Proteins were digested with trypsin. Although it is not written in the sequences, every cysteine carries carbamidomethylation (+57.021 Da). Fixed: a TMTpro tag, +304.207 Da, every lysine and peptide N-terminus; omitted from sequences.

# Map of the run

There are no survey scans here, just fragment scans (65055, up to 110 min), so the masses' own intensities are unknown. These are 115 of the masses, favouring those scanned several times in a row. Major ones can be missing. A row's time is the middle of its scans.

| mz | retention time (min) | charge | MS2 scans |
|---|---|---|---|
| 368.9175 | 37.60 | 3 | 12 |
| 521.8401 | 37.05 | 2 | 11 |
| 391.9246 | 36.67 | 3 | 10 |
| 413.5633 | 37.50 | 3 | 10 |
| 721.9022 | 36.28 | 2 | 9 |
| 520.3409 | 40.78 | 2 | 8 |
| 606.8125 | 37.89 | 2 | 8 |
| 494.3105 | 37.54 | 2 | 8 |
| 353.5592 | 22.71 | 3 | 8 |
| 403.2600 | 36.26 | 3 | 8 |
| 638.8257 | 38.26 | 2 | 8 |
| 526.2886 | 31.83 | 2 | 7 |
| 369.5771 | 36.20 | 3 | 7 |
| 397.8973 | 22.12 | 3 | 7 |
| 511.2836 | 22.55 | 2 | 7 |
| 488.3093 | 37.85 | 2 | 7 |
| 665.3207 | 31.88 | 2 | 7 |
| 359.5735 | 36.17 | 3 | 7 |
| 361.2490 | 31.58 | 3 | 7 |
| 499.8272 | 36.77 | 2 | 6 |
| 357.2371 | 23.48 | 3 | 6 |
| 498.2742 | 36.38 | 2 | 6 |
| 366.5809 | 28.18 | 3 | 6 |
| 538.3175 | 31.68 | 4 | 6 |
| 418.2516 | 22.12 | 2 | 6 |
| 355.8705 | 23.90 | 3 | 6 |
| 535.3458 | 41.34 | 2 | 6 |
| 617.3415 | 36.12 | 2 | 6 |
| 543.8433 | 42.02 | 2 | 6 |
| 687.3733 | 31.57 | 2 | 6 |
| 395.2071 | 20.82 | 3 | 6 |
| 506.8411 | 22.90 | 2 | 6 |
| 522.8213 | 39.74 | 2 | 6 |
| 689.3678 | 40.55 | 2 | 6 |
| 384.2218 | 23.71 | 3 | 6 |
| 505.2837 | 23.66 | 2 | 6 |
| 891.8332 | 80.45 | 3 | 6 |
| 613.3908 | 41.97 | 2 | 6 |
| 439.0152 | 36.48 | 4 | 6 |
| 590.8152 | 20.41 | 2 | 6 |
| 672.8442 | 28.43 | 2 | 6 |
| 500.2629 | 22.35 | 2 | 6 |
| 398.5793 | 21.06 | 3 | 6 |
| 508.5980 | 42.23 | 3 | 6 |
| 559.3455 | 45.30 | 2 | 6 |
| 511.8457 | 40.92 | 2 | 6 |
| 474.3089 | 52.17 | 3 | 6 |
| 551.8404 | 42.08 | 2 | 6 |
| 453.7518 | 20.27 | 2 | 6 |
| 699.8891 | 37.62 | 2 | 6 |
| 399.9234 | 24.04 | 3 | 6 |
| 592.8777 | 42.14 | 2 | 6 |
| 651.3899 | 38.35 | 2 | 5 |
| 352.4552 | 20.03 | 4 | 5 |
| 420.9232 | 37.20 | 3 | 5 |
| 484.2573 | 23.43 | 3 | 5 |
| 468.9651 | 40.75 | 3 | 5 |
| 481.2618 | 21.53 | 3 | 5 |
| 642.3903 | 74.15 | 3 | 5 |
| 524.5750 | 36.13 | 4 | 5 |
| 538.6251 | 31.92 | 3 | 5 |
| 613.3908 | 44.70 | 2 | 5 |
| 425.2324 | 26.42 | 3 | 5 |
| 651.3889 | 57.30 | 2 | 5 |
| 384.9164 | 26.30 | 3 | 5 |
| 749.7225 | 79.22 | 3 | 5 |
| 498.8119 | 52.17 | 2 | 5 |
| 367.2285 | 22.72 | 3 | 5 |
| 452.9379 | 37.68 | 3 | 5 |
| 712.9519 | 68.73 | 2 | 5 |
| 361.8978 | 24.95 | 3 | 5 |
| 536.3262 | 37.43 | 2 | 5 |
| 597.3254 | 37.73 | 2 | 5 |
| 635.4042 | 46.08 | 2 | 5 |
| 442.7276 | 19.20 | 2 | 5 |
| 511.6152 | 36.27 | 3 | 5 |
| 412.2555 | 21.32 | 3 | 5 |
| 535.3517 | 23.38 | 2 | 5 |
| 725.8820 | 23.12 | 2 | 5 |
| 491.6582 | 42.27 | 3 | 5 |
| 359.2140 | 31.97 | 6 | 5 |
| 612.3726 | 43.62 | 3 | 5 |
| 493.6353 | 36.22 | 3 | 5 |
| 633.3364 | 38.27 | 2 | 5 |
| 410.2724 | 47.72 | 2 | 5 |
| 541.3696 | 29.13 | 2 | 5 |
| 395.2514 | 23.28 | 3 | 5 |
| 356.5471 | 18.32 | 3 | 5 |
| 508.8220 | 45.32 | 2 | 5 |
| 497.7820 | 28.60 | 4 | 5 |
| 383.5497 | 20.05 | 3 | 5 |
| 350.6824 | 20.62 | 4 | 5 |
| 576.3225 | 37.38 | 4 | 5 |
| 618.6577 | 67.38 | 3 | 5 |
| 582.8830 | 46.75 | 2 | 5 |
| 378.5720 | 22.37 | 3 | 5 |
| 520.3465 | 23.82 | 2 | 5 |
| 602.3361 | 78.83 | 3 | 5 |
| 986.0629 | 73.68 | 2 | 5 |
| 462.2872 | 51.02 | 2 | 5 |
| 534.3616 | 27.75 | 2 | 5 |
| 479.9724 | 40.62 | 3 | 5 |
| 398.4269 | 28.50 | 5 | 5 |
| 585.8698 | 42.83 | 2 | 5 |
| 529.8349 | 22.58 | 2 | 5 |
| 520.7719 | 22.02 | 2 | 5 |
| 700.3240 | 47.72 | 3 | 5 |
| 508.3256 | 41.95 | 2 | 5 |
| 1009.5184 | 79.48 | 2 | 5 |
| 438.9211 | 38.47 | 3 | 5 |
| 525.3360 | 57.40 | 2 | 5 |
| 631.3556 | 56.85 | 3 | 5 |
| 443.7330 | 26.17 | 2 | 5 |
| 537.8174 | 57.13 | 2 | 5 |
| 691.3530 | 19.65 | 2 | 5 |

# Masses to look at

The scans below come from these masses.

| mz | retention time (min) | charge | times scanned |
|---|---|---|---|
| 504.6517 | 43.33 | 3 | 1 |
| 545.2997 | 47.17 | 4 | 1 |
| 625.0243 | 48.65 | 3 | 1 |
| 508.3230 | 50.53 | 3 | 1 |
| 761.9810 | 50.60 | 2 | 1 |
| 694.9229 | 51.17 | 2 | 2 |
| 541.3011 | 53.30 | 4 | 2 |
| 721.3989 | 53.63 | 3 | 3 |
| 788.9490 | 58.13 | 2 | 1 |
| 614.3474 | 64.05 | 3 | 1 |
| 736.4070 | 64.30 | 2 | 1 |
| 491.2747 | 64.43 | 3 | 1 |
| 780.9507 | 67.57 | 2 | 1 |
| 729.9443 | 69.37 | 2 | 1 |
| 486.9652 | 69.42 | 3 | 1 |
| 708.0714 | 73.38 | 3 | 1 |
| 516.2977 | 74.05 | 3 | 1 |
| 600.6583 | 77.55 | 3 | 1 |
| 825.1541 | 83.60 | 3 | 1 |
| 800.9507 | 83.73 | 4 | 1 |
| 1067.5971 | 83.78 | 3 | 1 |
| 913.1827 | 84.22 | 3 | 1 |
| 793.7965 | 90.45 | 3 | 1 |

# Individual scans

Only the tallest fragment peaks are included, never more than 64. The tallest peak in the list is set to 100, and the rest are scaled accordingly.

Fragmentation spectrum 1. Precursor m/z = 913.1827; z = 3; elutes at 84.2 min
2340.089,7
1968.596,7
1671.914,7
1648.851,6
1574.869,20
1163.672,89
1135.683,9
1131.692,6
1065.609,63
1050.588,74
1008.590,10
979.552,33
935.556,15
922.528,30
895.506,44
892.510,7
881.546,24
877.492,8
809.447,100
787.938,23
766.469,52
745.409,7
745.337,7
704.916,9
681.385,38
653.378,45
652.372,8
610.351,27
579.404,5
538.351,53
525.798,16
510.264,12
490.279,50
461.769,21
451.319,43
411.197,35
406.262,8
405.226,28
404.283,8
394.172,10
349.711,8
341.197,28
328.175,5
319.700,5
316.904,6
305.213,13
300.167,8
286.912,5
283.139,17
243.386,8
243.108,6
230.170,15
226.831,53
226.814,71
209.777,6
Best match: TGFAQIGALPANQVGLELDSK
Assignment confidence: very strong
Annotation:
451.319  y1
538.351  y2
653.378  y3
766.469  y4
895.506  y5
1008.590  y6
1065.609  y7
1574.869  y12
787.938  y12^2+
406.262  b1
610.351  b3
681.385  b4
809.447  b5
922.528  b6
979.552  b7
1050.588  b8
1163.672  b9
877.492  y5-18
1135.683  a9
243.108  int NQ
283.139  int PAN
411.197  int PANQ
510.264  int PANQV
305.213  tag ion

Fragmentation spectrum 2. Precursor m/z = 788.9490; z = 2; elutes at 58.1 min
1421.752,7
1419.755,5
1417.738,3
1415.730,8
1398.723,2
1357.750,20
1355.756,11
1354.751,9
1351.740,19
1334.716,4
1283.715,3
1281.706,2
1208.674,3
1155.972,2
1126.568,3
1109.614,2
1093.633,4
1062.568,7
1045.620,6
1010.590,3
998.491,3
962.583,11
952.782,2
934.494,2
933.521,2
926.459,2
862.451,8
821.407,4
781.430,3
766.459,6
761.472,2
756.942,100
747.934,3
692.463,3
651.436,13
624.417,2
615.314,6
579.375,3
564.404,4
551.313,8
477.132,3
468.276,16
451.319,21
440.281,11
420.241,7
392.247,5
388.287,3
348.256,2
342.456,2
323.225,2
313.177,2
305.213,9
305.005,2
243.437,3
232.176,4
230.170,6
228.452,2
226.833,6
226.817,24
Best match: YM(ox)PVDSIK
Assignment confidence: very strong
Annotation:
451.319  y1
564.404  y2
651.436  y3
766.459  y4
962.583  y6
1109.614  y7
468.276  b1
615.314  b2
926.459  b5
1126.568  b7
1045.620  y7-64
551.313  b2-64
440.281  a1
305.213  tag ion

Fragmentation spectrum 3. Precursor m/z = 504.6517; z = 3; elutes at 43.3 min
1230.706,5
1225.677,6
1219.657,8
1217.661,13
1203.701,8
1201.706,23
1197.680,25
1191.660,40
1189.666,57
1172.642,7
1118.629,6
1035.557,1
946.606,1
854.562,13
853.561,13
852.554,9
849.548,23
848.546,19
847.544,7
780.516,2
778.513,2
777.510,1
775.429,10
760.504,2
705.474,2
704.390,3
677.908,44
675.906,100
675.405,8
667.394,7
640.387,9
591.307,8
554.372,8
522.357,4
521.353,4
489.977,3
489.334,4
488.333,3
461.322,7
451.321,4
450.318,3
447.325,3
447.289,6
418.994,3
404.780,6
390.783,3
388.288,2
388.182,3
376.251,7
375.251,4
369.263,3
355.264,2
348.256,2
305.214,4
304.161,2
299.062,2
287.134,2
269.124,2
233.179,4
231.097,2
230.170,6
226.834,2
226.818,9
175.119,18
Best match: KAISVTER
Assignment confidence: strong
Annotation:
175.119  y1
304.161  y2
591.307  y5
704.390  y6
775.429  y7
369.263  b1^2+
404.780  b2^2+
461.322  b3^2+
554.372  b5^2+
287.134  y2-17
388.182  y3-17
305.214  tag ion

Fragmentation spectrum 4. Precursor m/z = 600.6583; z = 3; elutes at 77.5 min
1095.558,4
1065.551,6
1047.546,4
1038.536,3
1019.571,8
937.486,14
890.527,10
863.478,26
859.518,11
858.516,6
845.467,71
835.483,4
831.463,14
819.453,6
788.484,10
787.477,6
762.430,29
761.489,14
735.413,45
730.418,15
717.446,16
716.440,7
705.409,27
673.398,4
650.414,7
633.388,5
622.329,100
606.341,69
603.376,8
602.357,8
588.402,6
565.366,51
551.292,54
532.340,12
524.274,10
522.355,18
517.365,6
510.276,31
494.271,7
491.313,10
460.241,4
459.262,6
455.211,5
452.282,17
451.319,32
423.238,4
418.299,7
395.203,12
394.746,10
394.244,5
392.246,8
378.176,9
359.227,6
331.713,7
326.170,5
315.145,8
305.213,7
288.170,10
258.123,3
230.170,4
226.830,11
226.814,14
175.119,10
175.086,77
Best match: SVDVGTW(ox)IAGVGYR
Assignment confidence: strong
Annotation:
175.119  y1
395.203  y3
494.271  y4
551.292  y5
622.329  y6
735.413  y7
937.486  y8
1038.536  y9
1095.558  y10
392.246  b1
491.313  b2
606.341  b3
705.409  b4
762.430  b5
863.478  b6
1065.551  b7
378.176  y3-17
845.467  b6-18
1047.546  b7-18
835.483  a6
305.213  tag ion

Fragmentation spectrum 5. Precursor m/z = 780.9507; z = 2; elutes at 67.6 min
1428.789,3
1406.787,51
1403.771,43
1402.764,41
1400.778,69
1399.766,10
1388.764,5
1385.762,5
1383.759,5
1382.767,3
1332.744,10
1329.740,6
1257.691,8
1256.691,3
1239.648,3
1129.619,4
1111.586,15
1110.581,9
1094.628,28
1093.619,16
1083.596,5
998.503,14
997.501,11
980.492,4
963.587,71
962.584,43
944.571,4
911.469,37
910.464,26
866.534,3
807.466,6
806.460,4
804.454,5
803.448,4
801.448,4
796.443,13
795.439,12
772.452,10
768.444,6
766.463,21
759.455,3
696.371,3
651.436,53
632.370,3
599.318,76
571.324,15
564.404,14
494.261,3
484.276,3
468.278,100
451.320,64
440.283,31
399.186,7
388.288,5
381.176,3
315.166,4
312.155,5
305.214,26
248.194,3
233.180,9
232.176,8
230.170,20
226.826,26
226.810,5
Compared with scan 2, the neutral mass is about 16.00 Da lighter. Recurring here: scan 2's b1, y1, y2, y3, y4 and y6. Shifted by that mass: scan 2's b2 to 599.318, b5 to 910.464, b7 to 1110.581, y7 to 1093.619.
Best match: YMPVDSIK
Assignment confidence: very strong
Annotation:
451.320  y1
564.404  y2
651.436  y3
766.463  y4
962.584  y6
1093.619  y7
468.278  b1
599.318  b2
696.371  b3
795.439  b4
910.464  b5
997.501  b6
1110.581  b7
944.571  y6-18
440.283  a1
571.324  a2
312.155  int PVD
399.186  int PVDS
305.214  tag ion

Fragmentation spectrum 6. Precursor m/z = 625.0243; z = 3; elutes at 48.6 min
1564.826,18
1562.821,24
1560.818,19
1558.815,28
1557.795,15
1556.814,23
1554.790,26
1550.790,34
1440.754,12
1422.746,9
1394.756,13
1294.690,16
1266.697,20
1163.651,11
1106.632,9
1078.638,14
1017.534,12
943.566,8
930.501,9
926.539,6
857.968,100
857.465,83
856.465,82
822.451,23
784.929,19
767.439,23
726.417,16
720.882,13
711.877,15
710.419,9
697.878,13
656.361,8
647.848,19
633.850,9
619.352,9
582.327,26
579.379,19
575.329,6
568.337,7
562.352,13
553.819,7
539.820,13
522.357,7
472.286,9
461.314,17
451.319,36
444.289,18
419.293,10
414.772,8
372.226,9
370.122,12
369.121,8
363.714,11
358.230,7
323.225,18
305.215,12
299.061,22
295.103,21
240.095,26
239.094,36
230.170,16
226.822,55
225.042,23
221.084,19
Best match: RPGQISYGMQK
Assignment confidence: very strong
Annotation:
451.319  y1
579.379  y2
710.419  y3
767.439  y4
930.501  y5
1017.534  y6
461.314  b1
372.226  b4^2+
943.566  b6
472.286  b6^2+
1106.632  b7
553.819  b7^2+
1163.651  b8
582.327  b8^2+
1294.690  b9
647.848  b9^2+
1422.746  b10
711.877  b10^2+
562.352  y2-17
697.878  y10-18^2+
726.417  b4-17
363.714  b4-17^2+
926.539  b6-17
1078.638  a7
1266.697  a9
1394.756  a10
619.352  parent-17^3+
305.215  tag ion

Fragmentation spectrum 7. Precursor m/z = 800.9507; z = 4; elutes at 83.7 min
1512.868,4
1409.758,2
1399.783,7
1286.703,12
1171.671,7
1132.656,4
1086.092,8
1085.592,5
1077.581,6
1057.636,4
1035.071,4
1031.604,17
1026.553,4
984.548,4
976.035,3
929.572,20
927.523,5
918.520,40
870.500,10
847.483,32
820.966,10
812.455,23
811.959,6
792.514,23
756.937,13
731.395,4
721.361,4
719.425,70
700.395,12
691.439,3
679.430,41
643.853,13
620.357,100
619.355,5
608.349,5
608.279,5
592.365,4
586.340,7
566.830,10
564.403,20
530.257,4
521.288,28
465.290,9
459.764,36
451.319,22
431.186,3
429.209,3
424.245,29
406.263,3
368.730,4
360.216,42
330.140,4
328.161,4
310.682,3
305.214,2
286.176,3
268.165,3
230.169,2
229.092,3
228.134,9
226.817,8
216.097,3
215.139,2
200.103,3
Best match: TDVVQALTTNNVQLIDNQHIDLK
Assignment confidence: very strong
Annotation:
451.319  y1
564.403  y2
679.430  y3
792.514  y4
929.572  y5
465.290  y5^2+
1057.636  y6
1171.671  y7
586.340  y7^2+
1286.703  y8
643.853  y8^2+
1399.783  y9
700.395  y9^2+
1512.868  y10
756.937  y10^2+
820.966  y11^2+
870.500  y12^2+
927.523  y13^2+
984.548  y14^2+
1035.071  y15^2+
1085.592  y16^2+
406.263  b1
521.288  b2
620.357  b3
719.425  b4
847.483  b5
918.520  b6
1031.604  b7
1132.656  b8
811.959  y11-18^2+
812.455  y11-17^2+
976.035  y14-17^2+
1026.553  y15-17^2+
592.365  a3
200.103  int QA
215.139  int LT
216.097  int TN
228.134  int VQ
229.092  int NN
268.165  int ALT-18
286.176  int ALT
328.161  int NNV
330.140  int TNN
429.209  int TNNV
431.186  int TTNN
305.214  tag ion
1086.092  y16^2+ isotope

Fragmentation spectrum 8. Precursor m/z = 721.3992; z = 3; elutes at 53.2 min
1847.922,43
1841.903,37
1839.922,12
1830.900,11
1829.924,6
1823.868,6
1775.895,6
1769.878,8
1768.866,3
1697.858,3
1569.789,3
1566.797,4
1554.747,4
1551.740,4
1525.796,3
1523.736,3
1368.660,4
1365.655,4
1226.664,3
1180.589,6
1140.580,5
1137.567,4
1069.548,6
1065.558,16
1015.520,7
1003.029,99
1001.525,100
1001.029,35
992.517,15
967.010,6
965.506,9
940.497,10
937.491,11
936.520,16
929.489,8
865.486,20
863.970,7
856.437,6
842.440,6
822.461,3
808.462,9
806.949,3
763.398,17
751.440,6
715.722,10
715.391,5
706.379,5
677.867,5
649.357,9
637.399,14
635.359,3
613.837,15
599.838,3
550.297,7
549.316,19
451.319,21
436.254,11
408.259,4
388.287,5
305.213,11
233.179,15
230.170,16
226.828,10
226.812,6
Best match: MNKDEAGGNWK
Assignment confidence: very strong
Annotation:
451.319  y1
637.399  y2
751.440  y3
808.462  y4
865.486  y5
936.520  y6
1065.558  y7
1180.589  y8
806.949  y9^2+
863.970  y10^2+
436.254  b1
550.297  b2
549.316  b4^2+
1226.664  b5
613.837  b5^2+
649.357  b6^2+
677.867  b7^2+
706.379  b8^2+
1525.796  b9
763.398  b9^2+
856.437  b10^2+
408.259  a1
715.391  parent-18^3+
715.722  parent-17^3+
305.213  tag ion

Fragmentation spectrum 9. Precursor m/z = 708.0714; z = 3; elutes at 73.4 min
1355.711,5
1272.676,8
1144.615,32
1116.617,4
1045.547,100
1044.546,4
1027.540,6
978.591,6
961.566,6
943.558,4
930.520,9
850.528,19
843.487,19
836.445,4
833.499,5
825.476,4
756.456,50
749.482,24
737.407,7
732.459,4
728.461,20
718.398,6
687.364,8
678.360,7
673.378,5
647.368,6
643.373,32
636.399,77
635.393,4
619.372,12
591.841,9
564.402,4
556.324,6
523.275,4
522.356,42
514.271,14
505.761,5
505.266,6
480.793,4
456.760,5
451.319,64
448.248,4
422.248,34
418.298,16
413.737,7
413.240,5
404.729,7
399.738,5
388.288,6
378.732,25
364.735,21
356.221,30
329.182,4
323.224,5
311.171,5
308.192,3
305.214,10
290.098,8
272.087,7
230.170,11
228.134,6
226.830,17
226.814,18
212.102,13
Best match: ID(-h2o)QLSSDVQTLNAK
Assignment confidence: strong
Annotation:
451.319  y1
522.356  y2
636.399  y3
749.482  y4
850.528  y5
978.591  y6
418.298  b1
643.373  b3
756.456  b4
843.487  b5
930.520  b6
1045.547  b7
1144.615  b8
1272.676  b9
619.372  y3-17
732.459  y4-17
833.499  y5-17
961.566  y6-17
480.793  y6-18^2+
825.476  b5-18
1027.540  b7-18
1355.711  b10-18
728.461  a4
1116.617  a8
228.134  int VQ
272.087  int SSD-18
290.098  int SSD
311.171  int QLS-18
329.182  int QLS
305.214  tag ion

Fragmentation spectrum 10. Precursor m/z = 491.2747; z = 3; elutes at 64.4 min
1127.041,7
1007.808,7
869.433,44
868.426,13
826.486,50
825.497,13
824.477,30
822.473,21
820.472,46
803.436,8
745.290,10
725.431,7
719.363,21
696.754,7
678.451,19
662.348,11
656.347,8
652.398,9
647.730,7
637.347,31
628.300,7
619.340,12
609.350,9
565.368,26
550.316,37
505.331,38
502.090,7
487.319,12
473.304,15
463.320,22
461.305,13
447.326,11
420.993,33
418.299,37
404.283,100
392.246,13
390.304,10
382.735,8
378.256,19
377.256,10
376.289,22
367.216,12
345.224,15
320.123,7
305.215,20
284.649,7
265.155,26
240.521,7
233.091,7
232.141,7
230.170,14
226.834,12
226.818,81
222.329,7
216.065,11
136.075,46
Best match: LSFTGSTEIGR
Assignment confidence: strong
Annotation:
232.141  y2
345.224  y3
662.348  y6
719.363  y7
418.299  b1
505.331  b2
652.398  b3
487.319  b2-18
390.304  a1
305.215  tag ion

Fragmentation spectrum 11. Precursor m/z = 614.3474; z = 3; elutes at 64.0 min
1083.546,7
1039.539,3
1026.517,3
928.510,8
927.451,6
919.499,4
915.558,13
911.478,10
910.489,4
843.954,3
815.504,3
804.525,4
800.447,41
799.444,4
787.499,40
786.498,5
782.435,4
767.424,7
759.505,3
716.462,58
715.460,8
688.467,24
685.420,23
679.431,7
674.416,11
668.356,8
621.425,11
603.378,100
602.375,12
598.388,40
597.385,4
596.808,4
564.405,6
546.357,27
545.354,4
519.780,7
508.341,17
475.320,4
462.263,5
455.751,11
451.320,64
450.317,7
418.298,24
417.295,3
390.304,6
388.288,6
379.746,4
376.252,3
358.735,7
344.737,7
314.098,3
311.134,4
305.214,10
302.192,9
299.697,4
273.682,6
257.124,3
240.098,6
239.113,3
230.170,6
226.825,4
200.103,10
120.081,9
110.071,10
Best match: FSEVCVGHLGK
Assignment confidence: very strong
Annotation:
451.320  y1
508.341  y2
621.425  y3
379.746  y4^2+
815.504  y5
668.356  b3
767.424  b4
927.451  b5
1026.517  b6
1083.546  b7
110.071  Imm-H
120.081  Imm-F
305.214  tag ion
Probably co-isolated: AVAAGMNPM(ox)DLK, 3+, precursor 614.68. Ions: b2 475.320, b3 546.357, y2 564.405, b5 674.416, y3 679.431, b7 919.499

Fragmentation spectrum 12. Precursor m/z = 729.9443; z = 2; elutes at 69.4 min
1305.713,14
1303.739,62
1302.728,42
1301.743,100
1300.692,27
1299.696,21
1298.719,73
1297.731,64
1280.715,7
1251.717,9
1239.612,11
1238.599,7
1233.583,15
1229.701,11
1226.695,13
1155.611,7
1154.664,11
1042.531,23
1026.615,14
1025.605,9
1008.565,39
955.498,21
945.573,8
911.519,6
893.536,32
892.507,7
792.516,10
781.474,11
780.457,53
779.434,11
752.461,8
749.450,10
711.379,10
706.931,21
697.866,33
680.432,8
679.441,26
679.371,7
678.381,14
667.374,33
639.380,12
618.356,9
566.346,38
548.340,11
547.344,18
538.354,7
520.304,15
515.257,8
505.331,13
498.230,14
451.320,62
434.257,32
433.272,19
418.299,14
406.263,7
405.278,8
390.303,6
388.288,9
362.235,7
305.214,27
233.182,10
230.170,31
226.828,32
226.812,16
Best match: GASFIIDK
Assignment confidence: very strong
Annotation:
451.320  y1
566.346  y2
792.516  y4
1026.615  y6
362.235  b1
433.272  b2
520.304  b3
667.374  b4
780.457  b5
893.536  b6
1008.565  b7
548.340  y2-18
405.278  a2
639.380  a4
752.461  a5
305.214  tag ion
Probably co-isolated: LSPFPVPNER, 2+, precursor 730.41. Ions: b2 505.331, y4 515.257, y6 711.379, b4 749.450, b6 945.573, y8 955.498, y9 1042.531

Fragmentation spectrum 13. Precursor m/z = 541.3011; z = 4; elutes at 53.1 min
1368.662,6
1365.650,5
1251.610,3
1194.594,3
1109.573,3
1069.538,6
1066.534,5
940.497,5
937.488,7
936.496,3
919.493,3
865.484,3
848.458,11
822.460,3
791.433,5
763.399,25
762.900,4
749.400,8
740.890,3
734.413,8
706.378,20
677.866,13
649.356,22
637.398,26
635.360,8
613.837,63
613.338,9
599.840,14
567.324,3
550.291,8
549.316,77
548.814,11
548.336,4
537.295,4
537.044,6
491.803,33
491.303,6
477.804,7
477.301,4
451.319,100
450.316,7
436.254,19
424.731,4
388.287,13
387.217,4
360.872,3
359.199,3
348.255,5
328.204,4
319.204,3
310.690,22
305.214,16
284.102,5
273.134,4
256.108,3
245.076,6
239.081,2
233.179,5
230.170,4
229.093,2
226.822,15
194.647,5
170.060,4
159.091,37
The same neutral mass as scan 8, at another charge and at about the same time. The peaks in common include scan 8's b5^2+, b6^2+, b7^2+, b8^2+, b9^2+, y1, y2 and y5.
Best match: MNKDEAGGNWK
Assignment confidence: very strong
Annotation:
451.319  y1
637.398  y2
319.204  y2^2+
865.484  y5
436.254  b1
491.803  b3^2+
549.316  b4^2+
613.837  b5^2+
649.356  b6^2+
677.866  b7^2+
706.378  b8^2+
763.399  b9^2+
310.690  y2-17^2+
734.413  y3-17
791.433  y4-17
848.458  y5-17
424.731  y5-17^2+
919.493  y6-17
537.044  parent-17^4+
229.093  int GGN
245.076  int DE
548.336  int KD
159.091  Imm-W
305.214  tag ion
537.295  parent-17^4+ isotope

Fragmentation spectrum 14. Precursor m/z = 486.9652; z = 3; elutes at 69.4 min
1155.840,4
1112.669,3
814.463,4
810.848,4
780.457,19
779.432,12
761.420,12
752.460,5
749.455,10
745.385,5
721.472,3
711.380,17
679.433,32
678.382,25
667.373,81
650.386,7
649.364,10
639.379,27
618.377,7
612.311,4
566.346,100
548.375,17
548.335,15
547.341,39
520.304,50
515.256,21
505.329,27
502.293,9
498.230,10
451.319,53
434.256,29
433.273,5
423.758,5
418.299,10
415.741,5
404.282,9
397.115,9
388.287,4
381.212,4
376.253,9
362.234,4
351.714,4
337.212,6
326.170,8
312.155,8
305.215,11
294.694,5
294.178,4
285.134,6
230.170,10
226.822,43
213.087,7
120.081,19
Same neutral mass as scan 12, at another charge and at about the same time. Recurring here: that scan's b1, b2, b3, b4, b5, y1 and y2.
Best match: GASFIIDK
Assignment confidence: very strong
Annotation:
451.319  y1
566.346  y2
679.433  y3
362.234  b1
433.273  b2
520.304  b3
667.373  b4
780.457  b5
548.335  y2-18
502.293  b3-18
649.364  b4-18
639.379  a4
752.460  a5
120.081  Imm-F
305.215  tag ion

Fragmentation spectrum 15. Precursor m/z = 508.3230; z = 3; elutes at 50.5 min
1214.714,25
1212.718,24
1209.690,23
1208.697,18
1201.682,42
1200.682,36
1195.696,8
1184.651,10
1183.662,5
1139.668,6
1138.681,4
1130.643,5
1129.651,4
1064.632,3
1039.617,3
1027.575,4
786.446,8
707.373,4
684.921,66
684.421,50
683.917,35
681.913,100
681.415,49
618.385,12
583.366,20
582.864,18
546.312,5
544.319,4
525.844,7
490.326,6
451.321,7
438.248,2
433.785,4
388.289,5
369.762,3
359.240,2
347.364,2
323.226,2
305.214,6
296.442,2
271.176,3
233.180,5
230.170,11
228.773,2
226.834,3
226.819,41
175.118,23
Best match: KELANAIR
Assignment confidence: strong
Annotation:
175.118  y1
359.240  y3
544.319  y5
786.446  y7
433.785  b2^2+
490.326  b3^2+
525.844  b4^2+
582.864  b5^2+
618.385  b6^2+
271.176  y2-17
305.214  tag ion
583.366  b5^2+ isotope

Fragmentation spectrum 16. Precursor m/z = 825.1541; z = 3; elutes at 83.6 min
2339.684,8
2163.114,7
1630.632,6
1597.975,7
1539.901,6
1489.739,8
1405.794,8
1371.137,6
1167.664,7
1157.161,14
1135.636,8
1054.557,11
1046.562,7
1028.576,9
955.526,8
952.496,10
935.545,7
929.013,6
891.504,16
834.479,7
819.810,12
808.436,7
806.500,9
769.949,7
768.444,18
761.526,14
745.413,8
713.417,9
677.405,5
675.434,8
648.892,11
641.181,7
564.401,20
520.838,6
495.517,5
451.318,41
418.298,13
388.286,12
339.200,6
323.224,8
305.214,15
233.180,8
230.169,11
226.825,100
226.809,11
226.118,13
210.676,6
Best match: LSMKVEELENQLK
Assignment confidence: very strong
Annotation:
451.318  y1
564.401  y2
806.500  y4
935.545  y5
1405.794  y9
1028.576  y12^2+
418.298  b1
648.892  b6^2+
713.417  b7^2+
769.949  b8^2+
834.479  b9^2+
891.504  b10^2+
955.526  b11^2+
675.434  y3-17
305.214  tag ion

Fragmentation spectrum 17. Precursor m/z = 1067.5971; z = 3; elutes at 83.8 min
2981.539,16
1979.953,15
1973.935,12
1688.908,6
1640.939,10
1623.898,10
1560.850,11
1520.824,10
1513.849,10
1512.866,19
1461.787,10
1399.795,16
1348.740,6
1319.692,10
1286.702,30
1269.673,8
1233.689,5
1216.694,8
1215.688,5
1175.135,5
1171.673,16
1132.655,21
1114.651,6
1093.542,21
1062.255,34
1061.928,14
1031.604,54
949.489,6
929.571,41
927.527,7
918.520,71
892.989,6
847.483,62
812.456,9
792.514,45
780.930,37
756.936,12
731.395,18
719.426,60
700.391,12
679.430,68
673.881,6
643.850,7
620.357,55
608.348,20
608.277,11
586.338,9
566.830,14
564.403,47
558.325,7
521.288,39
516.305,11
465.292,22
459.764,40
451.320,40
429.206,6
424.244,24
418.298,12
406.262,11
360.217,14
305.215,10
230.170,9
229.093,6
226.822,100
Same neutral mass as scan 7, in a different charge state and at about the same time. The peaks in common include that scan's y7^2+, y8, y8^2+, y9, y9^2+, y10, y10^2+ and y13^2+.
Best match: TDVVQALTTNNVQLIDNQHIDLK
Assignment confidence: very strong
Annotation:
451.320  y1
564.403  y2
679.430  y3
792.514  y4
929.571  y5
465.292  y5^2+
1171.673  y7
586.338  y7^2+
1286.702  y8
643.850  y8^2+
1399.795  y9
700.391  y9^2+
1512.866  y10
756.936  y10^2+
1640.939  y11
927.527  y13^2+
406.262  b1
521.288  b2
620.357  b3
719.426  b4
847.483  b5
918.520  b6
1031.604  b7
1132.655  b8
1233.689  b9
1461.787  b11
1560.850  b12
1688.908  b13
1269.673  y8-17
1623.898  y11-17
812.456  y11-17^2+
1114.651  b8-18
1215.688  b9-18
1061.928  parent-17^3+
229.093  int NN
429.206  int TNNV
305.215  tag ion
1062.255  parent-17^3+ isotope
1216.694  b9-18 isotope

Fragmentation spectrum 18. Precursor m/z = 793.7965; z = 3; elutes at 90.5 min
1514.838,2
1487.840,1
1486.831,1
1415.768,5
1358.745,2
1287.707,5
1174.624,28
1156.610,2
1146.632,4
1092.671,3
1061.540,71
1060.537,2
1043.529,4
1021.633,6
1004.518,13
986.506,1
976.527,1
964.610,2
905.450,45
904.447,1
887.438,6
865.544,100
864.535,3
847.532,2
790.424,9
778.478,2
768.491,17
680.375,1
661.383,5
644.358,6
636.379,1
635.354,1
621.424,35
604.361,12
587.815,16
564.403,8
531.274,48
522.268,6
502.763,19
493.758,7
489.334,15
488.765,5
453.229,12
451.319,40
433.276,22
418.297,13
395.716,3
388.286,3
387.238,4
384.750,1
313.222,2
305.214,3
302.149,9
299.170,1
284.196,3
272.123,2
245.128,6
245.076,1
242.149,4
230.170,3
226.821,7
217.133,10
Best match: IAN(deam)GEDVGLLAGVPFGIK
Assignment confidence: very strong
Annotation:
451.319  y1
564.403  y2
621.424  y3
768.491  y4
384.750  y4^2+
865.544  y5
433.276  y5^2+
964.610  y6
1021.633  y7
1092.671  y8
418.297  b1
489.334  b2
604.361  b3
661.383  b4
790.424  b5
905.450  b6
1004.518  b7
1061.540  b8
1174.624  b9
1287.707  b10
1358.745  b11
1415.768  b12
1514.838  b13
644.358  b4-17
887.438  b6-18
986.506  b7-18
1043.529  b8-18
1156.610  b9-18
976.527  a7
1146.632  a9
1486.831  a13
217.133  int PF-28
242.149  int LAG
245.076  int ED
245.128  int PF
272.123  int DVG
284.196  int GLL
302.149  int PFG
305.214  tag ion
1487.840  a13 isotope

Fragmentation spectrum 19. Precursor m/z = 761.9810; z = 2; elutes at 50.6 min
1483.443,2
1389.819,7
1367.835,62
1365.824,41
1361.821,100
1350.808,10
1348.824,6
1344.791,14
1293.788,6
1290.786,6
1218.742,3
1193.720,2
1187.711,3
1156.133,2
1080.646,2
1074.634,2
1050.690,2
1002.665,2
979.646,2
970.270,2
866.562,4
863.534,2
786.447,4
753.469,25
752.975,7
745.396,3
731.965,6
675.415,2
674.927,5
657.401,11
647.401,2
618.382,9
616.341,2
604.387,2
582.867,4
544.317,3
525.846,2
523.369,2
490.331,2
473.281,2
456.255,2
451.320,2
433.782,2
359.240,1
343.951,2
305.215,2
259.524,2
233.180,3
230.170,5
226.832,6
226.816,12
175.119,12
The same neutral mass as scan 15, at another charge and at about the same time. Shared peaks include scan 15's b4^2+, b5^2+, b6^2+, y1, y3, y5 and y7.
Best match: KELANAIR
Assignment confidence: very strong
Annotation:
175.119  y1
359.240  y3
473.281  y4
544.317  y5
657.401  y6
786.447  y7
866.562  b2
979.646  b3
1050.690  b4
525.846  b4^2+
582.867  b5^2+
618.382  b6^2+
1348.824  b7
674.927  b7^2+
456.255  y4-17
1218.742  b6-17
752.975  parent-18^2+
753.469  parent-17^2+
305.215  tag ion

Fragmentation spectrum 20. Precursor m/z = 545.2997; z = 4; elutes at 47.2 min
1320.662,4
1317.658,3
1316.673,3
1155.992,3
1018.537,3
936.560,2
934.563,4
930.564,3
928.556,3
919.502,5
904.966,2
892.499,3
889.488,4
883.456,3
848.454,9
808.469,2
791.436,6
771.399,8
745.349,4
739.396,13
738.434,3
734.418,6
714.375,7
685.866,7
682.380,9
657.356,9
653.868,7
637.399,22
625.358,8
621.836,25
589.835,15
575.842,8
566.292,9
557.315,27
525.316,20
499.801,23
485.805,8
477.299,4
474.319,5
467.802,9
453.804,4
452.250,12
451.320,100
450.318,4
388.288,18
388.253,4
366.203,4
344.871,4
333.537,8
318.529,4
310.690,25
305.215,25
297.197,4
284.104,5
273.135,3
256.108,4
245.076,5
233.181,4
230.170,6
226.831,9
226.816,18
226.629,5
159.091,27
Relative to scan 8, this peptide measures about 15.99 Da heavier. Recurring here: that scan's y1, y2 and y4. Moved by the same mass, divided by the ion's charge: scan 8's b1 to 452.250, b2 to 566.292, b4^2+ to 557.315, b5^2+ to 621.836, b6^2+ to 657.356.
Best match: M(ox)NKDEAGGNWK
Assignment confidence: very strong
Annotation:
451.320  y1
637.399  y2
808.469  y4
452.250  b1
566.292  b2
499.801  b3^2+
557.315  b4^2+
621.836  b5^2+
657.356  b6^2+
685.866  b7^2+
714.375  b8^2+
771.399  b9^2+
310.690  y2-17^2+
734.418  y3-17
791.436  y4-17
848.454  y5-17
919.502  y6-17
245.076  int DE
159.091  Imm-W
305.215  tag ion

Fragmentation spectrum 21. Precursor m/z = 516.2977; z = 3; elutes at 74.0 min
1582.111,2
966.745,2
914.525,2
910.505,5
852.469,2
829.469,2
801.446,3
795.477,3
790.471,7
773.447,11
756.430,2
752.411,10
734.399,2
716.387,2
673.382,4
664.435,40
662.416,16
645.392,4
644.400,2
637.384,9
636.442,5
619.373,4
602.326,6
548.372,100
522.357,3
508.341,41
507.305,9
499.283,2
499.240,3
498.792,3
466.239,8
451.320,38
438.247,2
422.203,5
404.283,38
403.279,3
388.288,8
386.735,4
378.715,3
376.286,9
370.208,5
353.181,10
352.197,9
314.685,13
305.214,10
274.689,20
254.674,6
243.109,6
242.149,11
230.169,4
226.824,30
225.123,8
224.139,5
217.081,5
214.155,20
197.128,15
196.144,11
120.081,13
Best match: VIFMDEGK
Assignment confidence: very strong
Annotation:
451.320  y1
508.341  y2
254.674  y2^2+
637.384  y3
752.411  y4
404.283  b1
664.435  b3
795.477  b4
910.505  b5
619.373  y3-18
734.399  y4-18
376.286  a1
636.442  a3
120.081  Imm-F
305.214  tag ion

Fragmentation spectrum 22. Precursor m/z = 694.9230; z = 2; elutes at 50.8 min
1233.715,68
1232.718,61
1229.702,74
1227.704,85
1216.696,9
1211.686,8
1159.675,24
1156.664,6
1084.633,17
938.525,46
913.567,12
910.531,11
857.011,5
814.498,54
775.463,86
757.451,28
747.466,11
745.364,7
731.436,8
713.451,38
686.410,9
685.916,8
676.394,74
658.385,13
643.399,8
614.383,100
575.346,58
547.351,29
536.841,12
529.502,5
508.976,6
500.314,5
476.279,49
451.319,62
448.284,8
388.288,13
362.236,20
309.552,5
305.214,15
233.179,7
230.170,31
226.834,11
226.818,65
Best match: GNVTVYK
Assignment confidence: very strong
Annotation:
451.319  y1
614.383  y2
713.451  y3
814.498  y4
913.567  y5
362.236  b1
476.279  b2
575.346  b3
676.394  b4
775.463  b5
938.525  b6
658.385  b4-18
757.451  b5-18
448.284  a2
547.351  a3
747.466  a5
910.531  a6
685.916  parent-18^2+
686.410  parent-17^2+
305.214  tag ion

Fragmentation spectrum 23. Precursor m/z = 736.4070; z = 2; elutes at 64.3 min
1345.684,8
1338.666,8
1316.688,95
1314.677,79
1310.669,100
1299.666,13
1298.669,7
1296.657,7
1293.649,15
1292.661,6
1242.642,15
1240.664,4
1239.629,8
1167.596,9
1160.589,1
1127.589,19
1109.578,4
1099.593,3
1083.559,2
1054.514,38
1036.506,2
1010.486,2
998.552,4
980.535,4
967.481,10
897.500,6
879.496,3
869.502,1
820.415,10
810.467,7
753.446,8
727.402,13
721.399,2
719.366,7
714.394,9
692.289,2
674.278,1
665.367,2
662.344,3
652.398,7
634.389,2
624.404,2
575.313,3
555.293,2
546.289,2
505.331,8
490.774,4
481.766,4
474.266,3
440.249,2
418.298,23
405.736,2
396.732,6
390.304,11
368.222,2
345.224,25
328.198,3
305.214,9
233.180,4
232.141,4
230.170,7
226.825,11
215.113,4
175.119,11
Same neutral mass as scan 10, at another charge and at about the same time. Shared peaks include that scan's b1, b2, b3, y2, y3, y6 and y7.
Best match: LSFTGSTEIGR
Assignment confidence: very strong
Annotation:
175.119  y1
232.141  y2
345.224  y3
474.266  y4
575.313  y5
662.344  y6
719.366  y7
820.415  y8
967.481  y9
1054.514  y10
418.298  b1
505.331  b2
652.398  b3
753.446  b4
810.467  b5
897.500  b6
998.552  b7
1127.589  b8
1240.664  b9
215.113  y2-17
328.198  y3-17
1036.506  y10-18
634.389  b3-18
879.496  b6-18
980.535  b7-18
1109.578  b8-18
390.304  a1
624.404  a3
869.502  a6
1099.593  a8
727.402  parent-18^2+
305.214  tag ion

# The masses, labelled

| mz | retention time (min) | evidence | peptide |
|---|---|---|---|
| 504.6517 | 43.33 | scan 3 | KAISVTER |
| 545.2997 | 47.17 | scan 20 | M(ox)NKDEAGGNWK |
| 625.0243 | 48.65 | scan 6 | RPGQISYGMQK |
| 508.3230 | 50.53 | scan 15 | KELANAIR |
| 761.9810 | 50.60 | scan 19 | KELANAIR |
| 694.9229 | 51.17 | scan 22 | GNVTVYK |
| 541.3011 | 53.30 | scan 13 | MNKDEAGGNWK |
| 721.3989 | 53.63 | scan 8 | MNKDEAGGNWK |
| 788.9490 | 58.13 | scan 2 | YM(ox)PVDSIK |
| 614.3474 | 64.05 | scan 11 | FSEVCVGHLGK |
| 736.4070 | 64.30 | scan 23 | LSFTGSTEIGR |
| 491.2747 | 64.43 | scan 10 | LSFTGSTEIGR |
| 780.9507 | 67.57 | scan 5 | YMPVDSIK |
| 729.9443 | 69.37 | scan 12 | GASFIIDK |
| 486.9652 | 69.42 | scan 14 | GASFIIDK |
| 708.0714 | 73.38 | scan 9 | ID(-h2o)QLSSDVQTLNAK |
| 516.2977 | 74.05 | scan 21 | VIFMDEGK |
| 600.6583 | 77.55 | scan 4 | SVDVGTW(ox)IAGVGYR |
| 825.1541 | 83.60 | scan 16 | LSMKVEELENQLK |
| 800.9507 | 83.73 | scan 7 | TDVVQALTTNNVQLIDNQHIDLK |
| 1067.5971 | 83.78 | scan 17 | TDVVQALTTNNVQLIDNQHIDLK |
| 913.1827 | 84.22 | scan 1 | TGFAQIGALPANQVGLELDSK |
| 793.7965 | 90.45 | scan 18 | IAN(deam)GEDVGLLAGVPFGIK |